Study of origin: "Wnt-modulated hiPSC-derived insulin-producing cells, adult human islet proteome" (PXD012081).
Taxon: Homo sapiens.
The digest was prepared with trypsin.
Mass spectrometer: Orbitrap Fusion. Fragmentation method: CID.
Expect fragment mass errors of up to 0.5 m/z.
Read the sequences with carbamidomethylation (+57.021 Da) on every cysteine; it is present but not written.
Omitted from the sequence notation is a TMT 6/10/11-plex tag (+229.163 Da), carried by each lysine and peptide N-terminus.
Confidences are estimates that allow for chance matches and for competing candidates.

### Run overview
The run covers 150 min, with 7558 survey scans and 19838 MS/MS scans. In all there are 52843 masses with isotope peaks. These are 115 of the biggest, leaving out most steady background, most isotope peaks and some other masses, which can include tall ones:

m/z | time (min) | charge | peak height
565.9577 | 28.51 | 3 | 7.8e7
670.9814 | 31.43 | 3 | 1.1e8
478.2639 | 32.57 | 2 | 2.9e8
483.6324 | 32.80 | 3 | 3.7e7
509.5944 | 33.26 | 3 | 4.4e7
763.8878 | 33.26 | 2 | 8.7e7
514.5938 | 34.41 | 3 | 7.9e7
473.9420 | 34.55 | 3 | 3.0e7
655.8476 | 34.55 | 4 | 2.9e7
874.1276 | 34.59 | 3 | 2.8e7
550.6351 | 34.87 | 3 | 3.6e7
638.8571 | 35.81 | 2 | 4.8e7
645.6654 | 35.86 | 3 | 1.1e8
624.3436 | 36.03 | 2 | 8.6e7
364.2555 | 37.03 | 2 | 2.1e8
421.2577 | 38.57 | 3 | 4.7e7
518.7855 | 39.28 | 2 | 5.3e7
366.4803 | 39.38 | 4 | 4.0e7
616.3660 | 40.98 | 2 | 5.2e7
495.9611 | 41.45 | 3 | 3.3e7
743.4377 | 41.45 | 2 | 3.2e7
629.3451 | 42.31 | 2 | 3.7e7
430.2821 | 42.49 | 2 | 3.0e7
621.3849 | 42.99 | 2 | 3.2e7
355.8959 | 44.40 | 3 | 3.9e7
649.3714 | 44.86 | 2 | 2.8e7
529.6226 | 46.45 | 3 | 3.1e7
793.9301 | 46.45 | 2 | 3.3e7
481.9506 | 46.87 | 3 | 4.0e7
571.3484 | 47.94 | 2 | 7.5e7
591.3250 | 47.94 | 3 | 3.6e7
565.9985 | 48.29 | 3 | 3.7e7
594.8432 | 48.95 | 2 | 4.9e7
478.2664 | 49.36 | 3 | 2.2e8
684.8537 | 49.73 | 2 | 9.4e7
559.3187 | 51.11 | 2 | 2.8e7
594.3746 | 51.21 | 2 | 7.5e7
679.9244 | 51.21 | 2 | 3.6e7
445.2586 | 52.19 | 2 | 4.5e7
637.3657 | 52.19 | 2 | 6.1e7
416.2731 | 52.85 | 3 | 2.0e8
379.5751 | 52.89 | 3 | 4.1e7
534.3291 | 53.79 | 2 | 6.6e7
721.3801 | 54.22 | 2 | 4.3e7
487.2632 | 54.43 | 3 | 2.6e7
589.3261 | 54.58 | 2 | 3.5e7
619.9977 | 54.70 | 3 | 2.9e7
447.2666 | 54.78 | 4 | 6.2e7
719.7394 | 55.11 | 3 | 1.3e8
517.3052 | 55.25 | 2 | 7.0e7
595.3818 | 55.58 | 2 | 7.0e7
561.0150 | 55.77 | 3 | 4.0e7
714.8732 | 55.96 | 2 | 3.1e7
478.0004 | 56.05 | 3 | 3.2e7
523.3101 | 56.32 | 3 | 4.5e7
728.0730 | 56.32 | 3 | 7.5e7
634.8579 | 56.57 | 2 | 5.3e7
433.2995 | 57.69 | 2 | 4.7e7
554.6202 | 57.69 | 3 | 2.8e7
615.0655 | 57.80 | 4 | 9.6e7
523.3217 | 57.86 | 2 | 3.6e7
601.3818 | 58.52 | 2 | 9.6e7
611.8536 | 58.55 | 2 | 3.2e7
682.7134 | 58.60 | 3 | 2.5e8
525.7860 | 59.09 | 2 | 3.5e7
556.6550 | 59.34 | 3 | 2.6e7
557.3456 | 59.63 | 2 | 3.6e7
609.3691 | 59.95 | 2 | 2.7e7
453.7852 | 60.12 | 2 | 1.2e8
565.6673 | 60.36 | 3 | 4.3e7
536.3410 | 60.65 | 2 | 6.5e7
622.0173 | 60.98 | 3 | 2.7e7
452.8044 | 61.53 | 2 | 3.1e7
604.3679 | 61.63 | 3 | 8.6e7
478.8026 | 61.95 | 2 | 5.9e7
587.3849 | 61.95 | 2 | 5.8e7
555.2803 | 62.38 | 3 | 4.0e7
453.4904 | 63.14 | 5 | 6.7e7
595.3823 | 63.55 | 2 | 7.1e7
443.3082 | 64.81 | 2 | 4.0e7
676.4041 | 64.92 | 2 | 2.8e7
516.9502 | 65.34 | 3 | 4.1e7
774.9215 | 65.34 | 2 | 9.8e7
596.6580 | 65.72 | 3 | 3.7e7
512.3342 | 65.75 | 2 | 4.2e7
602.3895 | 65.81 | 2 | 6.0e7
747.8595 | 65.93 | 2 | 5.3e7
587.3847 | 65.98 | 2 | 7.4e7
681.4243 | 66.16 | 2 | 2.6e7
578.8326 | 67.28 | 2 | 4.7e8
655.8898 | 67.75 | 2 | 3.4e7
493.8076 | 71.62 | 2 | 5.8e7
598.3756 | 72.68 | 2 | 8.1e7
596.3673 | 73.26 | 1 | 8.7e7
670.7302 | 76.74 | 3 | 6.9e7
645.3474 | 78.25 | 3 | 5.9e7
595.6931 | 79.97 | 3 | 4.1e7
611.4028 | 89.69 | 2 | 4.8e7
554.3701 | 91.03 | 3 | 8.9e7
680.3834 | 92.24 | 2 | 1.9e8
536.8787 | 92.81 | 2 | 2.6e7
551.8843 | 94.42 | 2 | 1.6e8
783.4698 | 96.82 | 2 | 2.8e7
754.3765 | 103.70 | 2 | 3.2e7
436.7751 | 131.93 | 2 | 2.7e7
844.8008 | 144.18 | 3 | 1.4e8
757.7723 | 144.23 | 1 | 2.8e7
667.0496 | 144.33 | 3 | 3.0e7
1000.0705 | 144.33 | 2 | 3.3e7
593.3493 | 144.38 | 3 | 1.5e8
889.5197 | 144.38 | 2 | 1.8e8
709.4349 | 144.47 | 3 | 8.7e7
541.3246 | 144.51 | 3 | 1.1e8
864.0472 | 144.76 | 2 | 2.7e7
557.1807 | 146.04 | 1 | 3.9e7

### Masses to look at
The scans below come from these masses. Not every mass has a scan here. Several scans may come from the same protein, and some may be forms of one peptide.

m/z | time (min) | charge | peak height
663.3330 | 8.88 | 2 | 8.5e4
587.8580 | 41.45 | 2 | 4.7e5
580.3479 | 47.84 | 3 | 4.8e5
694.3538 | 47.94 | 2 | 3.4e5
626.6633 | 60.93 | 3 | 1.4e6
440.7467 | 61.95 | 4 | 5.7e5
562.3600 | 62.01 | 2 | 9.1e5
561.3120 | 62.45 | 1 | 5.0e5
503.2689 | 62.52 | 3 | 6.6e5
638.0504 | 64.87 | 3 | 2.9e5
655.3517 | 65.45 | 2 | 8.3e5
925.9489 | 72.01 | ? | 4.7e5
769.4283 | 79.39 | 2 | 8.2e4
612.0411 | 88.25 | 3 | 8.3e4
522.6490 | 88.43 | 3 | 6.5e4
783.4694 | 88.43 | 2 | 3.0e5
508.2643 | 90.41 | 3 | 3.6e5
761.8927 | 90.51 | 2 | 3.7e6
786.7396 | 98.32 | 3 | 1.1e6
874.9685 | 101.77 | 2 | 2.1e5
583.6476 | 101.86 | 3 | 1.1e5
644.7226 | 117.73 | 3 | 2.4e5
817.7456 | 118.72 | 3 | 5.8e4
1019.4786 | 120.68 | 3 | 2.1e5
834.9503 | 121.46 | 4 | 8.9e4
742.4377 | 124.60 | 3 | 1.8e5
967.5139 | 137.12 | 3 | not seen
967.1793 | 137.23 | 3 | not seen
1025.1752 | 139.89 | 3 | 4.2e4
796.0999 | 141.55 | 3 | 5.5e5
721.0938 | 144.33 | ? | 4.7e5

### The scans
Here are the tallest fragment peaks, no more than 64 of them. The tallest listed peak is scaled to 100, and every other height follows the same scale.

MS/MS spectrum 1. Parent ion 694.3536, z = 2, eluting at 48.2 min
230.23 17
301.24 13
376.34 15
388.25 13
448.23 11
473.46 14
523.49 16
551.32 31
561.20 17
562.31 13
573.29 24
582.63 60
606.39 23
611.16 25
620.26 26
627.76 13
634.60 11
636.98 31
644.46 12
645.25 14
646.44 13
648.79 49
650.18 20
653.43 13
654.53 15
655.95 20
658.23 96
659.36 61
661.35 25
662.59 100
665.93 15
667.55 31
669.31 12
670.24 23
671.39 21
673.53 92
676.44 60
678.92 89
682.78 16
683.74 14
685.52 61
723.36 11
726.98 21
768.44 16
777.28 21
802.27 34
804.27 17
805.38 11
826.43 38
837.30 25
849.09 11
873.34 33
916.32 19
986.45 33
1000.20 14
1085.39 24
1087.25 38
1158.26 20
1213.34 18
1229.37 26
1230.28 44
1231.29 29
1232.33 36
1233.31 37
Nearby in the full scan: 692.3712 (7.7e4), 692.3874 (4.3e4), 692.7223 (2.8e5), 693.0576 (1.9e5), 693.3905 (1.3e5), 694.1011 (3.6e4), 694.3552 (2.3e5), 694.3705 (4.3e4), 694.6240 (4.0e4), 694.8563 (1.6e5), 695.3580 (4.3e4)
Assignment: ASYFQCVQR
Probability correct: 99%
Ions assigned: {"301.24": "b1", "388.25": "b2", "551.32": "b3", "562.31": "y4", "685.52": "precursor-H2O 2+", "826.43": "b5", "837.30": "y6", "986.45": "b6", "1085.39": "b7"}

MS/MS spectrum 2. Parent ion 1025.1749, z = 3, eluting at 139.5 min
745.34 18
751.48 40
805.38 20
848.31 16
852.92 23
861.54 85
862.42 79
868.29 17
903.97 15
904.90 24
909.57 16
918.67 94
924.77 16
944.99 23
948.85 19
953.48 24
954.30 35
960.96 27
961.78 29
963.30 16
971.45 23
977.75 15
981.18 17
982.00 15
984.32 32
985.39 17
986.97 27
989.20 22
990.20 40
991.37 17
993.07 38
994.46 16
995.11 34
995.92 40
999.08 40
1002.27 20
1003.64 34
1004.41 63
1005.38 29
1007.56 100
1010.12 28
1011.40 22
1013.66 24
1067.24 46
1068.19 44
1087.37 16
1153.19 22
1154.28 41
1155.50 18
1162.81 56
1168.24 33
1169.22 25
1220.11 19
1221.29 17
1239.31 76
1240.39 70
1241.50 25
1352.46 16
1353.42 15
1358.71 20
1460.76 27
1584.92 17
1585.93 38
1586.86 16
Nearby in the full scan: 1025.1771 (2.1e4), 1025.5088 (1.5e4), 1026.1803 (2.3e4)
Assignment: EIYGINFSPNGYHIATGSGDNTCK
Probability correct: 90%
Ions assigned: {"745.34": "y12 2+", "805.38": "b5", "861.54": "b13 2+", "953.48": "b15 2+", "960.96": "y16 2+", "1003.64": "b16 2+", "1004.41": "y17 2+", "1010.12": "y7", "1067.24": "y8", "1168.24": "y9", "1169.22": "y9 13C", "1220.11": "y21 2+", "1239.31": "y10", "1240.39": "y10 13C", "1352.46": "y11", "1353.42": "y11 13C"}

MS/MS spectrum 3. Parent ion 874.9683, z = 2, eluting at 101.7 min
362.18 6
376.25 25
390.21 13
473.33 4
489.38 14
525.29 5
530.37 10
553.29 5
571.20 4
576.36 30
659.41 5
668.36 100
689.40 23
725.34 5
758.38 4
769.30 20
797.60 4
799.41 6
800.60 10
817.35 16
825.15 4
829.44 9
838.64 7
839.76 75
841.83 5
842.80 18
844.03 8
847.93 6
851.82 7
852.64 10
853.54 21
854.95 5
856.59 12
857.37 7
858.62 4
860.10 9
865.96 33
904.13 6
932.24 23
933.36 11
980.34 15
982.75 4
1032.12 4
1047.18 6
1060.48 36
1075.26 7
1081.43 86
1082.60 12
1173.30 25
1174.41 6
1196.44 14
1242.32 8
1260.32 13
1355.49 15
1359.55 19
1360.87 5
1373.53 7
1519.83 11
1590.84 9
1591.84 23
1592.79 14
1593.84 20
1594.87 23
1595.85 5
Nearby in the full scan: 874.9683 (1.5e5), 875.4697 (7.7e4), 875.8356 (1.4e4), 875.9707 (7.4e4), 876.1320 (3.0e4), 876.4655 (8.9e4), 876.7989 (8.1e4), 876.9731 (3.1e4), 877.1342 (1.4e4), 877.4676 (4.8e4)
Assignment: CYDTYQLSLK
Probability correct: 99%
Ions assigned: {"362.18": "a1", "376.25": "y1", "390.21": "b1", "489.38": "y2", "525.29": "a2", "553.29": "b2", "576.36": "y3", "668.36": "b3", "689.40": "y4", "769.30": "b4", "799.41": "y5-H2O", "817.35": "y5", "865.96": "precursor-H2O 2+", "932.24": "b5", "933.36": "b5 13C", "980.34": "y6", "1060.48": "b6", "1081.43": "y7", "1082.60": "y7 13C", "1173.30": "b7", "1174.41": "b7 13C", "1196.44": "y8", "1242.32": "b8-H2O", "1260.32": "b8", "1355.49": "b9-H2O", "1359.55": "y9", "1373.53": "b9"}

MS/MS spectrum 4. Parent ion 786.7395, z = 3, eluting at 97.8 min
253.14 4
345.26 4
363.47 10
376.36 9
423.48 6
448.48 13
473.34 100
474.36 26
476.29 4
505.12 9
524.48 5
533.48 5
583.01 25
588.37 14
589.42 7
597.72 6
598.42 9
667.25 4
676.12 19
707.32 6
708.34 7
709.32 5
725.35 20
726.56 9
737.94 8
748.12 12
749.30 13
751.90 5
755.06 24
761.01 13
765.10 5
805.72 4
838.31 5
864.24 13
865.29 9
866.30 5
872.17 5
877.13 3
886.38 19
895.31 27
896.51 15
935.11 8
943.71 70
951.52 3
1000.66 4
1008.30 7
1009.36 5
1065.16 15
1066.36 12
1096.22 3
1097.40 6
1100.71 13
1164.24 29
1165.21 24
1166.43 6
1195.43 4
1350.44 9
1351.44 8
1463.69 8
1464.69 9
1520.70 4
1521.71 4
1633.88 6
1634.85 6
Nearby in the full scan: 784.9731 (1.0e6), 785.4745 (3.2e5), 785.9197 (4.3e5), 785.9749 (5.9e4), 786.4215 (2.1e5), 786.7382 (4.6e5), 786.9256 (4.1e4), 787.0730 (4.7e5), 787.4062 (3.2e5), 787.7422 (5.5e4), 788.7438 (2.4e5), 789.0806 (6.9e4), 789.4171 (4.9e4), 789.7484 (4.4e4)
Assignment: ESSTDDSNVWIGLHDPK
Probability correct: 99%
Ions assigned: {"363.47": "y4 2+", "376.36": "y1", "448.48": "y6 2+", "473.34": "y2", "474.36": "y2 13C", "505.12": "a3 or y7 2+", "583.01": "b9 2+", "588.37": "y3", "589.42": "y3 13C", "597.72": "y8 2+", "676.12": "b10 2+", "707.32": "y4-H2O", "708.34": "y4-NH3", "725.35": "y4", "748.12": "y11 2+", "749.30": "b5", "751.90": "b12-H2O 2+", "761.01": "b12 2+", "805.72": "y12 2+", "838.31": "y5", "864.24": "b6", "865.29": "b6 13C", "886.38": "b14 2+", "895.31": "y6", "943.71": "b15 2+", "951.52": "b7", "1000.66": "y16 2+", "1065.16": "b8", "1066.36": "b8 13C", "1164.24": "b9", "1165.21": "b9 13C", "1350.44": "b10", "1351.44": "b10 13C", "1463.69": "b11", "1464.69": "b11 13C", "1520.70": "b12", "1521.71": "b12 13C", "1633.88": "b13", "1634.85": "b13 13C"}

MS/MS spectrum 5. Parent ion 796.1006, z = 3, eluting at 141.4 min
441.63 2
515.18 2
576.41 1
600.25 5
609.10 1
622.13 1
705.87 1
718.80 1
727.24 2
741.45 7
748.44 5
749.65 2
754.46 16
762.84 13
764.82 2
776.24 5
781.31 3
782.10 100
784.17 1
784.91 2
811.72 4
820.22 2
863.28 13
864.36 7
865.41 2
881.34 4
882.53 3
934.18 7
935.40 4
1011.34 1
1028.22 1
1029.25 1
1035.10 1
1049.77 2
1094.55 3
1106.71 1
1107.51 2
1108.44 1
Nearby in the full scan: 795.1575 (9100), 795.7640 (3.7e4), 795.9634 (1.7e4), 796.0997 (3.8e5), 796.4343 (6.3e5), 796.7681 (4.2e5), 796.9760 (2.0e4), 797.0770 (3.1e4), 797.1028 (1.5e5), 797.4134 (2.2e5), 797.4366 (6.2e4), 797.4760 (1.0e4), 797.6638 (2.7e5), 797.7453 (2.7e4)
Assignment: AGFAGDDAPRAVFPSIVGR[Deamidated]PR
Probability correct: 20%
Other contenders: AGFAGDDAPR[Deamidated]AVFPSIVGRPR, probability 5%; none of these, probability 75%
Ions assigned (best match): {"441.63": "y8 2+", "600.25": "y11 2+", "748.44": "b6", "762.84": "y14 2+", "863.28": "b7", "864.36": "b7 13C"}

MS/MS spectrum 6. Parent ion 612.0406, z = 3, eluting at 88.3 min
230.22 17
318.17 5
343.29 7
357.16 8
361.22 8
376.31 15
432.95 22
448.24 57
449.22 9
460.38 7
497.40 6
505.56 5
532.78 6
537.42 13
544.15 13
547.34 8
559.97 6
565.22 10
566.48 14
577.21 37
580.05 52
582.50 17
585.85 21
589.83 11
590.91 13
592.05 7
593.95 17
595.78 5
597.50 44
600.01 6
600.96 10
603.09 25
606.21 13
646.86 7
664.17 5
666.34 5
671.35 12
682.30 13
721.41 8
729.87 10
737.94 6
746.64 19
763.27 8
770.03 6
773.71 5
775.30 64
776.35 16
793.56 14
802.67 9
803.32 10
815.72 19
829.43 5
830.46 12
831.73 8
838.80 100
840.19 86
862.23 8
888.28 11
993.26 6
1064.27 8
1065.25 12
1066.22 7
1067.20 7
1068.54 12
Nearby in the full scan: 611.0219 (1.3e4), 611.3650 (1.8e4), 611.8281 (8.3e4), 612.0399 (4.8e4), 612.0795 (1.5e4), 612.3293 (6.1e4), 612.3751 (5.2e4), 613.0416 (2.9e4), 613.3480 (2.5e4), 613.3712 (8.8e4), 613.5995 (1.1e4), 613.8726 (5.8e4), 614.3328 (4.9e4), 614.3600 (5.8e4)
Assignment: LQAEVAEMKK
Probability correct: 90%
Ions assigned: {"343.29": "b1", "376.31": "y1", "432.95": "y3 2+", "497.40": "y4 2+", "532.78": "y5 2+", "582.50": "y6 2+", "606.21": "precursor-H2O 3+", "646.86": "y7 2+", "671.35": "b4", "682.30": "y8 2+", "729.87": "b9 2+", "746.64": "y9 2+"}

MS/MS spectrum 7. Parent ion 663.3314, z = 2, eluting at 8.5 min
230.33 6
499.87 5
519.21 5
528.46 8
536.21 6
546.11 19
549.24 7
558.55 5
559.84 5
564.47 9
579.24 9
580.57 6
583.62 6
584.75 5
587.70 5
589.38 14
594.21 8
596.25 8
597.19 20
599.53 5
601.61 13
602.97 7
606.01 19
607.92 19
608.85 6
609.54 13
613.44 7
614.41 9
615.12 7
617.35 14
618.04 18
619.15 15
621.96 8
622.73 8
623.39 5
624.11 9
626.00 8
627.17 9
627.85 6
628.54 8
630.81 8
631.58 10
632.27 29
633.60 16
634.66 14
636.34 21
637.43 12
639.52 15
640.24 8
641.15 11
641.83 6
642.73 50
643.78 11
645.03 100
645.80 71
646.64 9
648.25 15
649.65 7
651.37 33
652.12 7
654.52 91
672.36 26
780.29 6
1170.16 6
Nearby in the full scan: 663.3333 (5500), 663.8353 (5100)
Assignment: unknown

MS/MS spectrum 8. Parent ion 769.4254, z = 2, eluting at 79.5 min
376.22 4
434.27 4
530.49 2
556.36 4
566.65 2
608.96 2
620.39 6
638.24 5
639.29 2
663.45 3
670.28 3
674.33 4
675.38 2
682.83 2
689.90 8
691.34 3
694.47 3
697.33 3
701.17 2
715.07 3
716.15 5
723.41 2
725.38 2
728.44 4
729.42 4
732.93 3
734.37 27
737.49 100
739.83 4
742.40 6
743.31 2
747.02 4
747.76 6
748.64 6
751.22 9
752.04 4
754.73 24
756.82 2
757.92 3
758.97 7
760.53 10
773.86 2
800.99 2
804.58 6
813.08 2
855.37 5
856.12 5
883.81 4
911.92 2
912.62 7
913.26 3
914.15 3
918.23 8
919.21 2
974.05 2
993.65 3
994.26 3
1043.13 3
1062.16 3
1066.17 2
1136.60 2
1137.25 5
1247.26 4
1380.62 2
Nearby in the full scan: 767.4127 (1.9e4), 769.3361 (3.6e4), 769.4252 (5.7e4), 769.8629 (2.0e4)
Assignment: DFQALNPM[Oxidation]K
Probability correct: 90%
Ions assigned: {"376.22": "y1", "674.33": "b4-NH3", "675.38": "b4-NH3 13C", "691.34": "b4", "734.37": "y4", "760.53": "precursor-H2O 2+", "804.58": "b5", "918.23": "b6 or y6"}

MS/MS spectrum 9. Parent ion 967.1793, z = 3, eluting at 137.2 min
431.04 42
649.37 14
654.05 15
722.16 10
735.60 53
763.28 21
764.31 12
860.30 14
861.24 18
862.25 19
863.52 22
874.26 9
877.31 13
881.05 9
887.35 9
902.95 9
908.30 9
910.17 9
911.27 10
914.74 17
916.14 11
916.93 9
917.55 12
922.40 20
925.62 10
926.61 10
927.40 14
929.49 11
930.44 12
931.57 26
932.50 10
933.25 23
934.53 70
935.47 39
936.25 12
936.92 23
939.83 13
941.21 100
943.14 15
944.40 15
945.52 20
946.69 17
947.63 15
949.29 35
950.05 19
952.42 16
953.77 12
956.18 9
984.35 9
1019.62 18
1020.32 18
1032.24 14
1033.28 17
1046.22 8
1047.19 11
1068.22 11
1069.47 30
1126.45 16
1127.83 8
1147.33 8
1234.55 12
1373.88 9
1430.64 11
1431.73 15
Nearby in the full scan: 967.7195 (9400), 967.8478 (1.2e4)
Assignment: GTKN[Deamidated]GQFNYPWDVAVNSEGK
Probability correct: 95%
Ions assigned: {"431.04": "b4 2+", "649.37": "y4", "735.60": "b9 2+", "763.28": "y5", "764.31": "y5 13C", "860.30": "b4", "862.25": "y6", "917.55": "b5", "933.25": "y7", "934.53": "b12 2+", "1019.62": "b14 2+", "1020.32": "y16 2+", "1032.24": "y8", "1147.33": "y9", "1430.64": "y11"}

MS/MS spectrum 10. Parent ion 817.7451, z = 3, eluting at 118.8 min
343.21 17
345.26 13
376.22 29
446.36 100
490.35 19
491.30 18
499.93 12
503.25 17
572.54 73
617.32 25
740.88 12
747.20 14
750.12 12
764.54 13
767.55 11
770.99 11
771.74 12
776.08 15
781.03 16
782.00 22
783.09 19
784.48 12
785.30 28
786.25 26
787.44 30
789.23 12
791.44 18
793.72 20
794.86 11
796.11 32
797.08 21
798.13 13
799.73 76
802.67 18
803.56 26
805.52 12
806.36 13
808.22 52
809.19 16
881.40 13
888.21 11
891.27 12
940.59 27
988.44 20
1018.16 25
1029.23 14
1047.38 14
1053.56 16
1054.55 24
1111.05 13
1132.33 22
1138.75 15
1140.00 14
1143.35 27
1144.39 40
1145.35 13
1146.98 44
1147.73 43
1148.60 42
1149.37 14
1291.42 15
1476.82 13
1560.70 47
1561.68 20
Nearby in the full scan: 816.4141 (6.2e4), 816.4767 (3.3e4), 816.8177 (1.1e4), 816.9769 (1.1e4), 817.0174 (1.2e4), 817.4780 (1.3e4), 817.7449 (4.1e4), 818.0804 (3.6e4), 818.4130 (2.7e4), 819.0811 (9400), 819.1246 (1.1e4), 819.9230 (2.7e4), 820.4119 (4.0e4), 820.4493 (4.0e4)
Assignment: DMGFQYSCINDYRPVK
Probability correct: 99%
Ions assigned: {"345.26": "b1", "376.22": "y1", "446.36": "y5 2+", "572.54": "y3", "617.32": "y8 2+", "740.88": "y10 2+", "781.03": "b11 2+", "791.44": "b5-NH3", "808.22": "b5", "809.19": "b5 13C", "940.59": "b13 2+", "988.44": "y14 2+ or y6-H2O", "1560.70": "b11", "1561.68": "b11 13C"}

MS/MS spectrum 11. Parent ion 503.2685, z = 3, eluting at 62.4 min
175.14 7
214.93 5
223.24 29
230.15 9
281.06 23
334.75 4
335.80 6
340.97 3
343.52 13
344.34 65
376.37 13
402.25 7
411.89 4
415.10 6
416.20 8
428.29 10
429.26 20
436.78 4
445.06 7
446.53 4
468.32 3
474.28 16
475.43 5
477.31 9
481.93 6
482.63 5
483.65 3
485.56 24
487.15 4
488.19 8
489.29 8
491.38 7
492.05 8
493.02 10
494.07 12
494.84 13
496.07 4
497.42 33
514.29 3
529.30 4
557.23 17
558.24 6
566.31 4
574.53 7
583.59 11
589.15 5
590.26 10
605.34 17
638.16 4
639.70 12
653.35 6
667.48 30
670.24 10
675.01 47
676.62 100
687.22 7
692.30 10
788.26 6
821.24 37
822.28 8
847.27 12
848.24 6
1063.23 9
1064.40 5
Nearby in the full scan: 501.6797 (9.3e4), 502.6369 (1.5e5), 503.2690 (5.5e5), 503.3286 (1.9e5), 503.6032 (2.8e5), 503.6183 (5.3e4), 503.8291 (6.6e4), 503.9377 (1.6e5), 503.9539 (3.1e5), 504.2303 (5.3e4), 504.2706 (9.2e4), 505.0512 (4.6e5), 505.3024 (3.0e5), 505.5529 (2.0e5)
Assignment: LMMSELENRR
Probability correct: 99%
Ions assigned: {"175.14": "y1", "223.24": "y3 2+", "230.15": "y5 3+", "344.34": "y5 2+", "428.29": "y3-NH3", "474.28": "b2", "475.43": "b2 13C", "497.42": "precursor-H2O 3+", "557.23": "y4-NH3", "558.24": "y4-NH3 13C", "583.59": "y9 2+", "605.34": "b3", "667.48": "b9 2+", "687.22": "y5", "692.30": "b4", "821.24": "b5", "822.28": "b5 13C"}

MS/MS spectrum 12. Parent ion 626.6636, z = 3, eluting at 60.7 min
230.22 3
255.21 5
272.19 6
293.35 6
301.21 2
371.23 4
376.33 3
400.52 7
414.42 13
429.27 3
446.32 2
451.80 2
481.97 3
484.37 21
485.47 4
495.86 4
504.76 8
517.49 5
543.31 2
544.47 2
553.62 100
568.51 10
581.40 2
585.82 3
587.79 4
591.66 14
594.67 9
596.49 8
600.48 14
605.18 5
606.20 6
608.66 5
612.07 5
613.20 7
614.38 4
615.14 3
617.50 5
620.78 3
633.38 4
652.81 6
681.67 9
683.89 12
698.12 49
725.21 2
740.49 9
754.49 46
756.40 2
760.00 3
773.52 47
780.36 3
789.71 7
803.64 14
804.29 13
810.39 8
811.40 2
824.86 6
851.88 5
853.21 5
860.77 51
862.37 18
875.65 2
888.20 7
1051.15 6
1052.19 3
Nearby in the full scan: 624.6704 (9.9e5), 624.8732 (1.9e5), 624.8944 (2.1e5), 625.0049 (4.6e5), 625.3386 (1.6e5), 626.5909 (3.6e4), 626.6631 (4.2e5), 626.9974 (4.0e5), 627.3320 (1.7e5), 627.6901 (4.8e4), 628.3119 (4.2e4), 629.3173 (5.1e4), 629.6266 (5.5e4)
Assignment: AQRIEYDCELVPR
Probability correct: 99%
Ions assigned: {"272.19": "y2", "301.21": "b1", "371.23": "y3", "414.42": "b5 2+", "429.27": "b2", "484.37": "y4", "485.47": "y4 13C", "495.86": "b6 2+", "553.62": "b7 2+", "613.20": "y5", "633.38": "b8 2+", "698.12": "b9 2+", "754.49": "b10 2+", "773.52": "y6", "803.64": "b11 2+", "810.39": "b5-NH3", "811.40": "b5-NH3 13C"}

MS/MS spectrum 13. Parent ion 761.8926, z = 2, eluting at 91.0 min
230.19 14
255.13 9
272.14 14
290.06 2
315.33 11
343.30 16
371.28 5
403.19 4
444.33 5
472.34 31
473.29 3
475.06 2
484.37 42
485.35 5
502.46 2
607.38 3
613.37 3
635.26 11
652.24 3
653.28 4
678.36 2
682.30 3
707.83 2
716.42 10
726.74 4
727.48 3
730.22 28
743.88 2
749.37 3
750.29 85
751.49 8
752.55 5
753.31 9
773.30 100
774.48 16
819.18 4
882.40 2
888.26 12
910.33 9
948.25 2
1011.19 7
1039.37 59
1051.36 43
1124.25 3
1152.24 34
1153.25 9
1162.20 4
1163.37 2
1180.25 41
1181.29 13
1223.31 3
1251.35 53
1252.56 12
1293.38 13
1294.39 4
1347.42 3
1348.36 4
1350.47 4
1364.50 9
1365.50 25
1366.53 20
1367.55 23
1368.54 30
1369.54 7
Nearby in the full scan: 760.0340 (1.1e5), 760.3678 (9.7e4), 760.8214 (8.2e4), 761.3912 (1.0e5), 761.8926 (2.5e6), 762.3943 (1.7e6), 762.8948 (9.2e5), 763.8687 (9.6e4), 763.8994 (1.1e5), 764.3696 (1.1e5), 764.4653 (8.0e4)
Relative to scan 12, this peptide measures about 355.20 Da lighter. Recurring here: that scan's y2, y3, y4, y5 and y6.
Assignment: IEYDCELVPR
Probability correct: 99%
Ions assigned: {"255.13": "y2-NH3", "272.14": "y2", "315.33": "a1", "343.30": "b1", "371.28": "y3", "444.33": "a2", "472.34": "b2", "473.29": "b2 13C", "484.37": "y4", "485.35": "y4 13C", "607.38": "a3", "613.37": "y5", "635.26": "b3", "750.29": "b4", "751.49": "b4 13C", "773.30": "y6", "774.48": "y6 13C", "882.40": "a5", "888.26": "y7", "910.33": "b5", "1039.37": "b6", "1051.36": "y8", "1152.24": "b7", "1153.25": "b7 13C", "1180.25": "y9", "1181.29": "y9 13C", "1251.35": "b8"}

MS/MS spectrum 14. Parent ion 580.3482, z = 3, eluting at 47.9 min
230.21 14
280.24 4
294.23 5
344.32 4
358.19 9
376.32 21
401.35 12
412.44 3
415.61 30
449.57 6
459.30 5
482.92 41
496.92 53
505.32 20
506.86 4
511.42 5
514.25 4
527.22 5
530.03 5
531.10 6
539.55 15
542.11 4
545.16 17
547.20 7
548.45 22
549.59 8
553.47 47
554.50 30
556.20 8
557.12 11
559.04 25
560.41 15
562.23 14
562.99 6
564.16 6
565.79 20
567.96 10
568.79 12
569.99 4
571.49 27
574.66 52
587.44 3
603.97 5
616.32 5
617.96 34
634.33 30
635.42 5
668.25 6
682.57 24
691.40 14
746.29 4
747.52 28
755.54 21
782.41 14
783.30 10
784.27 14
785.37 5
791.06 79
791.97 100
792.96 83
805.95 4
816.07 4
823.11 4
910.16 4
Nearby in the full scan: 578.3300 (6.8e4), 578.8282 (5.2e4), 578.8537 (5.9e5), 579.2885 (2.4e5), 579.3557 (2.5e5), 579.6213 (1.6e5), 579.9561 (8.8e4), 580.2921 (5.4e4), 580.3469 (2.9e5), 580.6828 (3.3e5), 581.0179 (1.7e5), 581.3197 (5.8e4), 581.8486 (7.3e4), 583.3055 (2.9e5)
Assignment: KQNYLEEK
Probability correct: 99%
Ions assigned: {"294.23": "b1 2+", "358.19": "y1-H2O or b2 2+", "376.32": "y1", "415.61": "b3 2+", "496.92": "b4 2+", "505.32": "y2", "553.47": "b5 2+", "567.96": "y7-H2O 2+", "574.66": "precursor-H2O 3+", "587.44": "b1", "616.32": "y3-H2O", "617.96": "b6 2+", "634.33": "y3", "635.42": "y3 13C", "682.57": "b7 2+", "747.52": "y4"}

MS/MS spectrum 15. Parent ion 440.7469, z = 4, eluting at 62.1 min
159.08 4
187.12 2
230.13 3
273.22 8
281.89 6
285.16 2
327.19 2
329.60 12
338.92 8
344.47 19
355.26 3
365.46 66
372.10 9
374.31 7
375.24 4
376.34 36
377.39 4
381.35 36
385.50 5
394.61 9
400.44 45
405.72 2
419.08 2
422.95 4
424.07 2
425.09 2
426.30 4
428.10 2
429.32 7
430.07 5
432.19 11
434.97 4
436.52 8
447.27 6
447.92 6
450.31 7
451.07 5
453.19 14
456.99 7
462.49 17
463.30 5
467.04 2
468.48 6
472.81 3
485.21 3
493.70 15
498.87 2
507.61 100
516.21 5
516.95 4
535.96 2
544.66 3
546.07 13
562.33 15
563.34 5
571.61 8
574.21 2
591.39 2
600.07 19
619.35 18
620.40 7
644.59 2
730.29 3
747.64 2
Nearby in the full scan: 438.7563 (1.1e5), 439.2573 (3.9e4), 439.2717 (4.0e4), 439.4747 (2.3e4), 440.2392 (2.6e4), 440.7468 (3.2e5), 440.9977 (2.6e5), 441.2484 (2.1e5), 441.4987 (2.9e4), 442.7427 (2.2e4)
Assignment: DRLDFHQGWK
Probability correct: 99%
Ions assigned: {"159.08": "imm(W)", "365.46": "b4 2+", "376.34": "y1", "377.39": "y1 13C", "381.35": "b7 3+", "400.44": "b8 3+", "436.52": "precursor-H2O 4+", "462.49": "b9 3+", "507.61": "b6 2+", "562.33": "y2", "563.34": "y2 13C", "571.61": "b7 2+", "600.07": "b8 2+", "619.35": "y3", "620.40": "y3 13C"}

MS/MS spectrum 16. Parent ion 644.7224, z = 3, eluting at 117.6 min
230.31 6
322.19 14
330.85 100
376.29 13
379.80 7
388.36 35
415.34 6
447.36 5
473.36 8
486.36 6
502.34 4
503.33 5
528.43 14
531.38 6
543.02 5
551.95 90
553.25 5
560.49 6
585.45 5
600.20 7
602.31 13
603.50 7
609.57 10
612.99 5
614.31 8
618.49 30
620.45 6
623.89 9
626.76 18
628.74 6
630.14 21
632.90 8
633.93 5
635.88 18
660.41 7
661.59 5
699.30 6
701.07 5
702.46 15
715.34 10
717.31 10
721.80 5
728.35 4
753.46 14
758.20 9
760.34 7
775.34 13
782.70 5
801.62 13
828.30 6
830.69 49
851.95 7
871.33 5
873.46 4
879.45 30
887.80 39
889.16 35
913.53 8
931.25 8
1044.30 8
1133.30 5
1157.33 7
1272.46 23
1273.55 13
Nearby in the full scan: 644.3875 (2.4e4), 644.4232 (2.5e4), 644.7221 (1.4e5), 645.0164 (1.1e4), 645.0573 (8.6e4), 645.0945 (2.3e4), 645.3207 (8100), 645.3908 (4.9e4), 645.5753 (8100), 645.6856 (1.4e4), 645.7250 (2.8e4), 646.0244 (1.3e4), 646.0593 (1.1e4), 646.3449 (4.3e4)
Assignment: TSIAIDTIIN[Deamidated]QKR
Probability correct: 85%
Other contenders: TSIAIDTIINQ[Deamidated]KR, probability 10%
Ions assigned (best match): {"330.85": "y3 2+ or b1", "388.36": "y4 2+", "503.33": "a3", "531.38": "b3", "551.95": "y7 2+", "602.31": "b4", "609.57": "y8 2+", "660.41": "y3", "715.34": "b5", "758.20": "y11 2+ or y4-NH3", "775.34": "y4", "801.62": "y12 2+", "879.45": "b12 2+", "931.25": "b7", "1044.30": "b8", "1272.46": "b10", "1273.55": "b10 13C"}

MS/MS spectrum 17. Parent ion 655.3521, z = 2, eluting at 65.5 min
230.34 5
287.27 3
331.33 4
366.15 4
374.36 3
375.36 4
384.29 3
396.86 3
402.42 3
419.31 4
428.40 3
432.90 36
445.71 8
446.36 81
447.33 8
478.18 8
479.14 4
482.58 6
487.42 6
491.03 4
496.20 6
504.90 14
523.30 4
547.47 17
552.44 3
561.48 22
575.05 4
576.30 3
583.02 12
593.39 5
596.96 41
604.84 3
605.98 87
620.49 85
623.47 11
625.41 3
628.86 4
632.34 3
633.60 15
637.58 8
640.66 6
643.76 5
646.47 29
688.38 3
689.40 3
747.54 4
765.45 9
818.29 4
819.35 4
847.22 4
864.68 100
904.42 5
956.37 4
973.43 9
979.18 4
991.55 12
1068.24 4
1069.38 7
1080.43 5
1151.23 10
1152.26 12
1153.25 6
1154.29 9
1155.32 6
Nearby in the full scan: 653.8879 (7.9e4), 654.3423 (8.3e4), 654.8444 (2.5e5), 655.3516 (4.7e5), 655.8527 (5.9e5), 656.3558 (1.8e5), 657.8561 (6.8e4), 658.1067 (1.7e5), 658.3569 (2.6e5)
Assignment: TDFRDGSIAV
Probability correct: 95%
Ions assigned: {"331.33": "b1", "432.90": "y8 2+ or b5 2+", "446.36": "y5 or b2", "504.90": "b7 2+", "561.48": "y6", "593.39": "b3", "596.96": "b9 2+", "646.47": "precursor-H2O 2+", "864.68": "y8", "991.55": "b7-NH3"}

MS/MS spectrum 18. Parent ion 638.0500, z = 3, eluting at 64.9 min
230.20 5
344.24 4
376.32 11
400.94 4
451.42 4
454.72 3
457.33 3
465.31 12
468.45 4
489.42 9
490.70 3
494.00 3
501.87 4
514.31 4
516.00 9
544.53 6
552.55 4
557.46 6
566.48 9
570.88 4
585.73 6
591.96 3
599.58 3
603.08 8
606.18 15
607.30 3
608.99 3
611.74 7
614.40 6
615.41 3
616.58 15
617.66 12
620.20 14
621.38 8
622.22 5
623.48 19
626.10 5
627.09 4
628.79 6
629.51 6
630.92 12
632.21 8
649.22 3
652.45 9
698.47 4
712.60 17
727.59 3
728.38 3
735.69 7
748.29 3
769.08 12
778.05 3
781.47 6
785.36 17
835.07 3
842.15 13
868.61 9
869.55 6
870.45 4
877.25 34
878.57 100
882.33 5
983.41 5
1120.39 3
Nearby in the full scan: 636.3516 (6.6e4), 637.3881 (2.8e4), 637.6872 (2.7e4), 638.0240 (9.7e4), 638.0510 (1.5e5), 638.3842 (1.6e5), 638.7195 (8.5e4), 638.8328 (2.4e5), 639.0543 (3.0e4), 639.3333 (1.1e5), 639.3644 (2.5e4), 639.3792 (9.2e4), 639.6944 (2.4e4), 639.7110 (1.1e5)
Assignment: NVKETTEYLK
Probability correct: 99%
Ions assigned: {"344.24": "b1", "376.32": "y1", "465.31": "b4 2+", "489.42": "y2", "516.00": "b5 2+", "566.48": "b6 2+", "630.92": "b7 2+", "652.45": "y3", "712.60": "b8 2+", "735.69": "y8 2+", "769.08": "b9 2+", "781.47": "y4", "785.36": "y9 2+"}

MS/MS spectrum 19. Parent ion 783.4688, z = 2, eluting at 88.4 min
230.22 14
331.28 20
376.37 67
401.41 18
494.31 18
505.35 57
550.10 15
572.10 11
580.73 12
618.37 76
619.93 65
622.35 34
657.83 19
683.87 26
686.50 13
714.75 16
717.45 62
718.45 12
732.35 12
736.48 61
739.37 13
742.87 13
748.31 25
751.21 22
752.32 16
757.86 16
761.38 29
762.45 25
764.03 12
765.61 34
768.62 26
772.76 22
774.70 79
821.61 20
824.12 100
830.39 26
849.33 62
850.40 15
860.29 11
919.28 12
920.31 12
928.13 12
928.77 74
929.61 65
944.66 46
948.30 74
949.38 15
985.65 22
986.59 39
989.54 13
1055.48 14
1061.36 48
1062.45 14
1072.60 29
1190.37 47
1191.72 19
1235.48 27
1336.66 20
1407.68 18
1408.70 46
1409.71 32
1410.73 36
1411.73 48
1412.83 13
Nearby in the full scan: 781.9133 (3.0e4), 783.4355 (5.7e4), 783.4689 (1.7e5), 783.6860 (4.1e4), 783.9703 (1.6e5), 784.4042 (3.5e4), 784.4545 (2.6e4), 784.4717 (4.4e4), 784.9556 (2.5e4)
Assignment: TYQNLVIEK
Probability correct: 99%
Ions assigned: {"331.28": "b1", "376.37": "y1", "494.31": "b2", "505.35": "y2", "618.37": "y3", "622.35": "b3", "717.45": "y4", "718.45": "y4 13C", "736.48": "b4", "774.70": "precursor-H2O 2+", "830.39": "y5", "849.33": "b5", "850.40": "b5 13C", "944.66": "y6", "948.30": "b6", "949.38": "b6 13C", "1061.36": "b7", "1062.45": "b7 13C", "1072.60": "y7", "1235.48": "y8"}

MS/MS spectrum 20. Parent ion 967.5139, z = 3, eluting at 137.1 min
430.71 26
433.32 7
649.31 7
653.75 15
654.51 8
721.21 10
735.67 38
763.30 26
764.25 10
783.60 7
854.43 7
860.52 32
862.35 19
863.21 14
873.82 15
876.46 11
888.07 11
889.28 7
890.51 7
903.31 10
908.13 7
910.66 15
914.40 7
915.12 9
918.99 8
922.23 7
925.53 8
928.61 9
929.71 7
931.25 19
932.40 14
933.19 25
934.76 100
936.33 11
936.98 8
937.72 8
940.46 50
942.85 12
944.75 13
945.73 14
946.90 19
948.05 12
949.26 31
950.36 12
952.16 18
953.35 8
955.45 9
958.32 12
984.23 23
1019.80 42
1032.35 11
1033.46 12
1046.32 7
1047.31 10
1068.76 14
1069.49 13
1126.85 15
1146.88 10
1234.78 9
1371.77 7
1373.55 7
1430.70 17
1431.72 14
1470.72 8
Assignment: GTKN[Deamidated]GQFNYPWDVAVNSEGK isolated at M+1
Probability correct: 90%
Ions assigned: {"430.71": "b4 2+", "433.32": "y2", "649.31": "y4", "653.75": "b8 2+", "735.67": "b9 2+", "763.30": "y5", "764.25": "y5 13C", "854.43": "y13 2+", "860.52": "b4", "862.35": "y6", "863.21": "y6 13C", "918.99": "y14-H2O 2+", "925.53": "b12-H2O 2+", "933.19": "y7", "934.76": "b12 2+", "984.23": "b13 2+", "1019.80": "b14 2+", "1032.35": "y8", "1430.70": "y11", "1431.72": "y11 13C"}

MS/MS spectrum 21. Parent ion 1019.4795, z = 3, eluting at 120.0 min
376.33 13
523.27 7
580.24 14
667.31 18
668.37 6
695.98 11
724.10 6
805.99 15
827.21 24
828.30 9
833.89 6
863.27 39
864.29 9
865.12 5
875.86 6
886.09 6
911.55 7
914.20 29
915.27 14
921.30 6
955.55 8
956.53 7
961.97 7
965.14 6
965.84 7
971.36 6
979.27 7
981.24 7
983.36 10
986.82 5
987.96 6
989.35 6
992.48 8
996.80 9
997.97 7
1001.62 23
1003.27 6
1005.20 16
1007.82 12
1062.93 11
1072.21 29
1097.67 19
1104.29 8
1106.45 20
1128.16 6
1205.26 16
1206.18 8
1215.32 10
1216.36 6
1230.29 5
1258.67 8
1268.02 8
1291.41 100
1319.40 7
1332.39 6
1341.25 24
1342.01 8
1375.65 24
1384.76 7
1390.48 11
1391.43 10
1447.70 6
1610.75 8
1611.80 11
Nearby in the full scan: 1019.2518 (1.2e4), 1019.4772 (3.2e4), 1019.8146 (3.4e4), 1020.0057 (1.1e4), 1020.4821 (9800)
Assignment: SWDTGSPSSANAGYCASLTSCSGFK
Probability correct: 99%
Ions assigned: {"376.33": "y1", "523.27": "y2", "580.24": "y3", "667.31": "y4", "668.37": "y4 13C", "695.98": "b12 2+", "805.99": "b14 2+", "827.21": "y5", "828.30": "y5 13C", "833.89": "y13 2+", "863.27": "b6", "864.29": "b6 13C", "914.20": "y6", "915.27": "y6 13C", "921.30": "b16 2+", "961.97": "y16 2+", "996.80": "y17-NH3 2+ or y17-H2O 2+", "1005.20": "y17 2+", "1062.93": "b19-H2O 2+", "1072.21": "b19 2+", "1097.67": "y19 2+", "1106.45": "b20-H2O 2+ or a9", "1205.26": "b10", "1206.18": "b10 13C", "1215.32": "y9", "1216.36": "y9 13C", "1291.41": "a11", "1319.40": "b11", "1341.25": "b24 2+", "1390.48": "b12", "1391.43": "b12 13C", "1447.70": "b13", "1610.75": "b14"}

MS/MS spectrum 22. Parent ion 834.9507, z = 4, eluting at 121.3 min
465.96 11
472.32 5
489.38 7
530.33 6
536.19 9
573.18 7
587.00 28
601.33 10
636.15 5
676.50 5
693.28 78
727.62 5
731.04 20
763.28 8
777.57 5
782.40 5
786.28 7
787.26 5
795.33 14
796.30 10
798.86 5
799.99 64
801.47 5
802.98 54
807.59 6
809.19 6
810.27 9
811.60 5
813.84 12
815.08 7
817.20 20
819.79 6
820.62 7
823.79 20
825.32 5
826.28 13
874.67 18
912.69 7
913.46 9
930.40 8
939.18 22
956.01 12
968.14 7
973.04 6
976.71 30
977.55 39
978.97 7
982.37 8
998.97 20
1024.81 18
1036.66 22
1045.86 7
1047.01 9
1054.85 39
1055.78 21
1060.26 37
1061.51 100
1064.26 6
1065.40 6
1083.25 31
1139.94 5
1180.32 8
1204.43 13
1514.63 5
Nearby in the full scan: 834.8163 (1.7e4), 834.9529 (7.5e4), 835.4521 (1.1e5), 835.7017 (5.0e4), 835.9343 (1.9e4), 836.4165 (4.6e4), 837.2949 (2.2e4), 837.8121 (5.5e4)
Assignment: IEEIKTPDSFEESQGEEIGKVER
Probability correct: 99%
Ions assigned: {"465.96": "y6 2+", "472.32": "b2", "530.33": "y7 2+", "587.00": "b6 2+", "601.33": "b3", "693.28": "b8 2+", "731.04": "y11 2+", "795.33": "y12 2+", "810.27": "b10 2+", "874.67": "b11 2+", "939.18": "b12 2+", "956.01": "y21 3+", "968.14": "y15-H2O 2+", "998.97": "y22 3+", "1047.01": "b14 2+", "1054.85": "b22 3+ or b5-NH3", "1083.25": "y17 2+", "1204.43": "b17 2+"}

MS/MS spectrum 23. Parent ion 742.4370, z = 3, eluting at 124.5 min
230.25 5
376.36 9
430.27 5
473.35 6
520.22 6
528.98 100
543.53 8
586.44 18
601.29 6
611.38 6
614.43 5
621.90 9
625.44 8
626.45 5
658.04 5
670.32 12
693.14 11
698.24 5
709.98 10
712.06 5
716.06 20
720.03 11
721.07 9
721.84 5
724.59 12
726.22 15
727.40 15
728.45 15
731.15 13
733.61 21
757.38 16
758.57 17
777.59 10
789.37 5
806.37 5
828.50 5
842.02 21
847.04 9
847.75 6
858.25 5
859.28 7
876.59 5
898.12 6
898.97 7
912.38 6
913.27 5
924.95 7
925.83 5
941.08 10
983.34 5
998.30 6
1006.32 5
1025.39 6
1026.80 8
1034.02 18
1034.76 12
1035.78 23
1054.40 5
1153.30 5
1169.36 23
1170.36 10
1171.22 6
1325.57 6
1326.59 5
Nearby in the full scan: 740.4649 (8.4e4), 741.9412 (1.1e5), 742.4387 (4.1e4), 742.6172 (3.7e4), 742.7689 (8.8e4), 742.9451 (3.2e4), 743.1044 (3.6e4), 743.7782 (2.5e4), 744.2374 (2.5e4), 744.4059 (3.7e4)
Assignment: SLIANLAAAN[Deamidated]CYKK
Probability correct: 98%
Ions assigned: {"376.36": "y1", "430.27": "b2", "528.98": "y4 2+", "543.53": "b3", "586.44": "y5 2+ or a4", "614.43": "b4", "621.90": "y6 2+", "693.14": "y8 2+", "728.45": "b5", "733.61": "y2", "842.02": "y11 2+"}

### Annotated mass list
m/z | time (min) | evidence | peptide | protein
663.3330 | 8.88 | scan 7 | unknown | -
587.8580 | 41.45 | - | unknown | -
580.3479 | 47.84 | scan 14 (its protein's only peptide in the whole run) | KQNYLEEK | TASOR2 (rests on one peptide)
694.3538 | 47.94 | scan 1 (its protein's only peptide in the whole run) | ASYFQCVQR | CCND3 (rests on one peptide)
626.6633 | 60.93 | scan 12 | AQRIEYDCELVPR | RCC2
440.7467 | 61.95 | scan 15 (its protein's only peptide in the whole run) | DRLDFHQGWK | SENP3 (rests on one peptide)
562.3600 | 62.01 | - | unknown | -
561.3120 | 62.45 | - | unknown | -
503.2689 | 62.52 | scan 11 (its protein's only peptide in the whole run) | LMMSELENRR | AK4 (rests on one peptide)
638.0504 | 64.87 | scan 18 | NVKETTEYLK | UTRN
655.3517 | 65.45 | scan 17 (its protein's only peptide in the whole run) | TDFRDGSIAV | ILVBL (rests on one peptide)
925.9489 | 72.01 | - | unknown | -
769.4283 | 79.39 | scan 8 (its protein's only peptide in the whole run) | DFQALNPM[Oxidation]K | GSTZ1 (rests on one peptide)
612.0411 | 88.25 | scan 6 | LQAEVAEMKK | KIF21B
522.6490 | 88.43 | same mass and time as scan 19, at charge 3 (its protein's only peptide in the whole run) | TYQNLVIEK | KNTC1 (rests on one peptide)
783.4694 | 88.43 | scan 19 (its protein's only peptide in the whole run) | TYQNLVIEK | KNTC1 (rests on one peptide)
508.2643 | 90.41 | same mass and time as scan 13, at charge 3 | IEYDCELVPR | RCC2
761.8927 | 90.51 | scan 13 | IEYDCELVPR | RCC2
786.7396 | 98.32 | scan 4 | ESSTDDSNVWIGLHDPK | REG1B
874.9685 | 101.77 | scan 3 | CYDTYQLSLK | NOL10
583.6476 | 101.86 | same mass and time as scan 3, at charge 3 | CYDTYQLSLK | NOL10
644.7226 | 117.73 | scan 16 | TSIAIDTIIN[Deamidated]QKR (site uncertain) | ATP5F1A
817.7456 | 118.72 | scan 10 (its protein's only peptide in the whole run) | DMGFQYSCINDYRPVK | BST1 (rests on one peptide)
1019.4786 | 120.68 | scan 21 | SWDTGSPSSANAGYCASLTSCSGFK | REG1B
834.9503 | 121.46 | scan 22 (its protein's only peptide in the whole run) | IEEIKTPDSFEESQGEEIGKVER | CARMIL1 (rests on one peptide)
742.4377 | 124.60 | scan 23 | SLIANLAAAN[Deamidated]CYKK | ADK
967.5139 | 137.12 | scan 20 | GTKN[Deamidated]GQFNYPWDVAVNSEGK isolated at M+1 | TRIM71
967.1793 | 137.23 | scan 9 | GTKN[Deamidated]GQFNYPWDVAVNSEGK | TRIM71
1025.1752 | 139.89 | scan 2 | EIYGINFSPNGYHIATGSGDNTCK | PRPF4
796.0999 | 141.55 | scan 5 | AGFAGDDAPRAVFPSIVGR[Deamidated]PR (only a guess) | ACTG1 (or a close relative), if the peptide is right
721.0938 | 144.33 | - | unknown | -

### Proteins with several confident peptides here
- Scans 4 and 21: 2 peptides of Lithostathine-1-beta (REG1B, P48304). These scans cover residues 90-106 and 123-147 of its 166 residues.
- Scans 12 and 13: 2 peptides of Protein RCC2 (RCC2, Q9P258). These scans cover residues 298-310 of its 522 residues.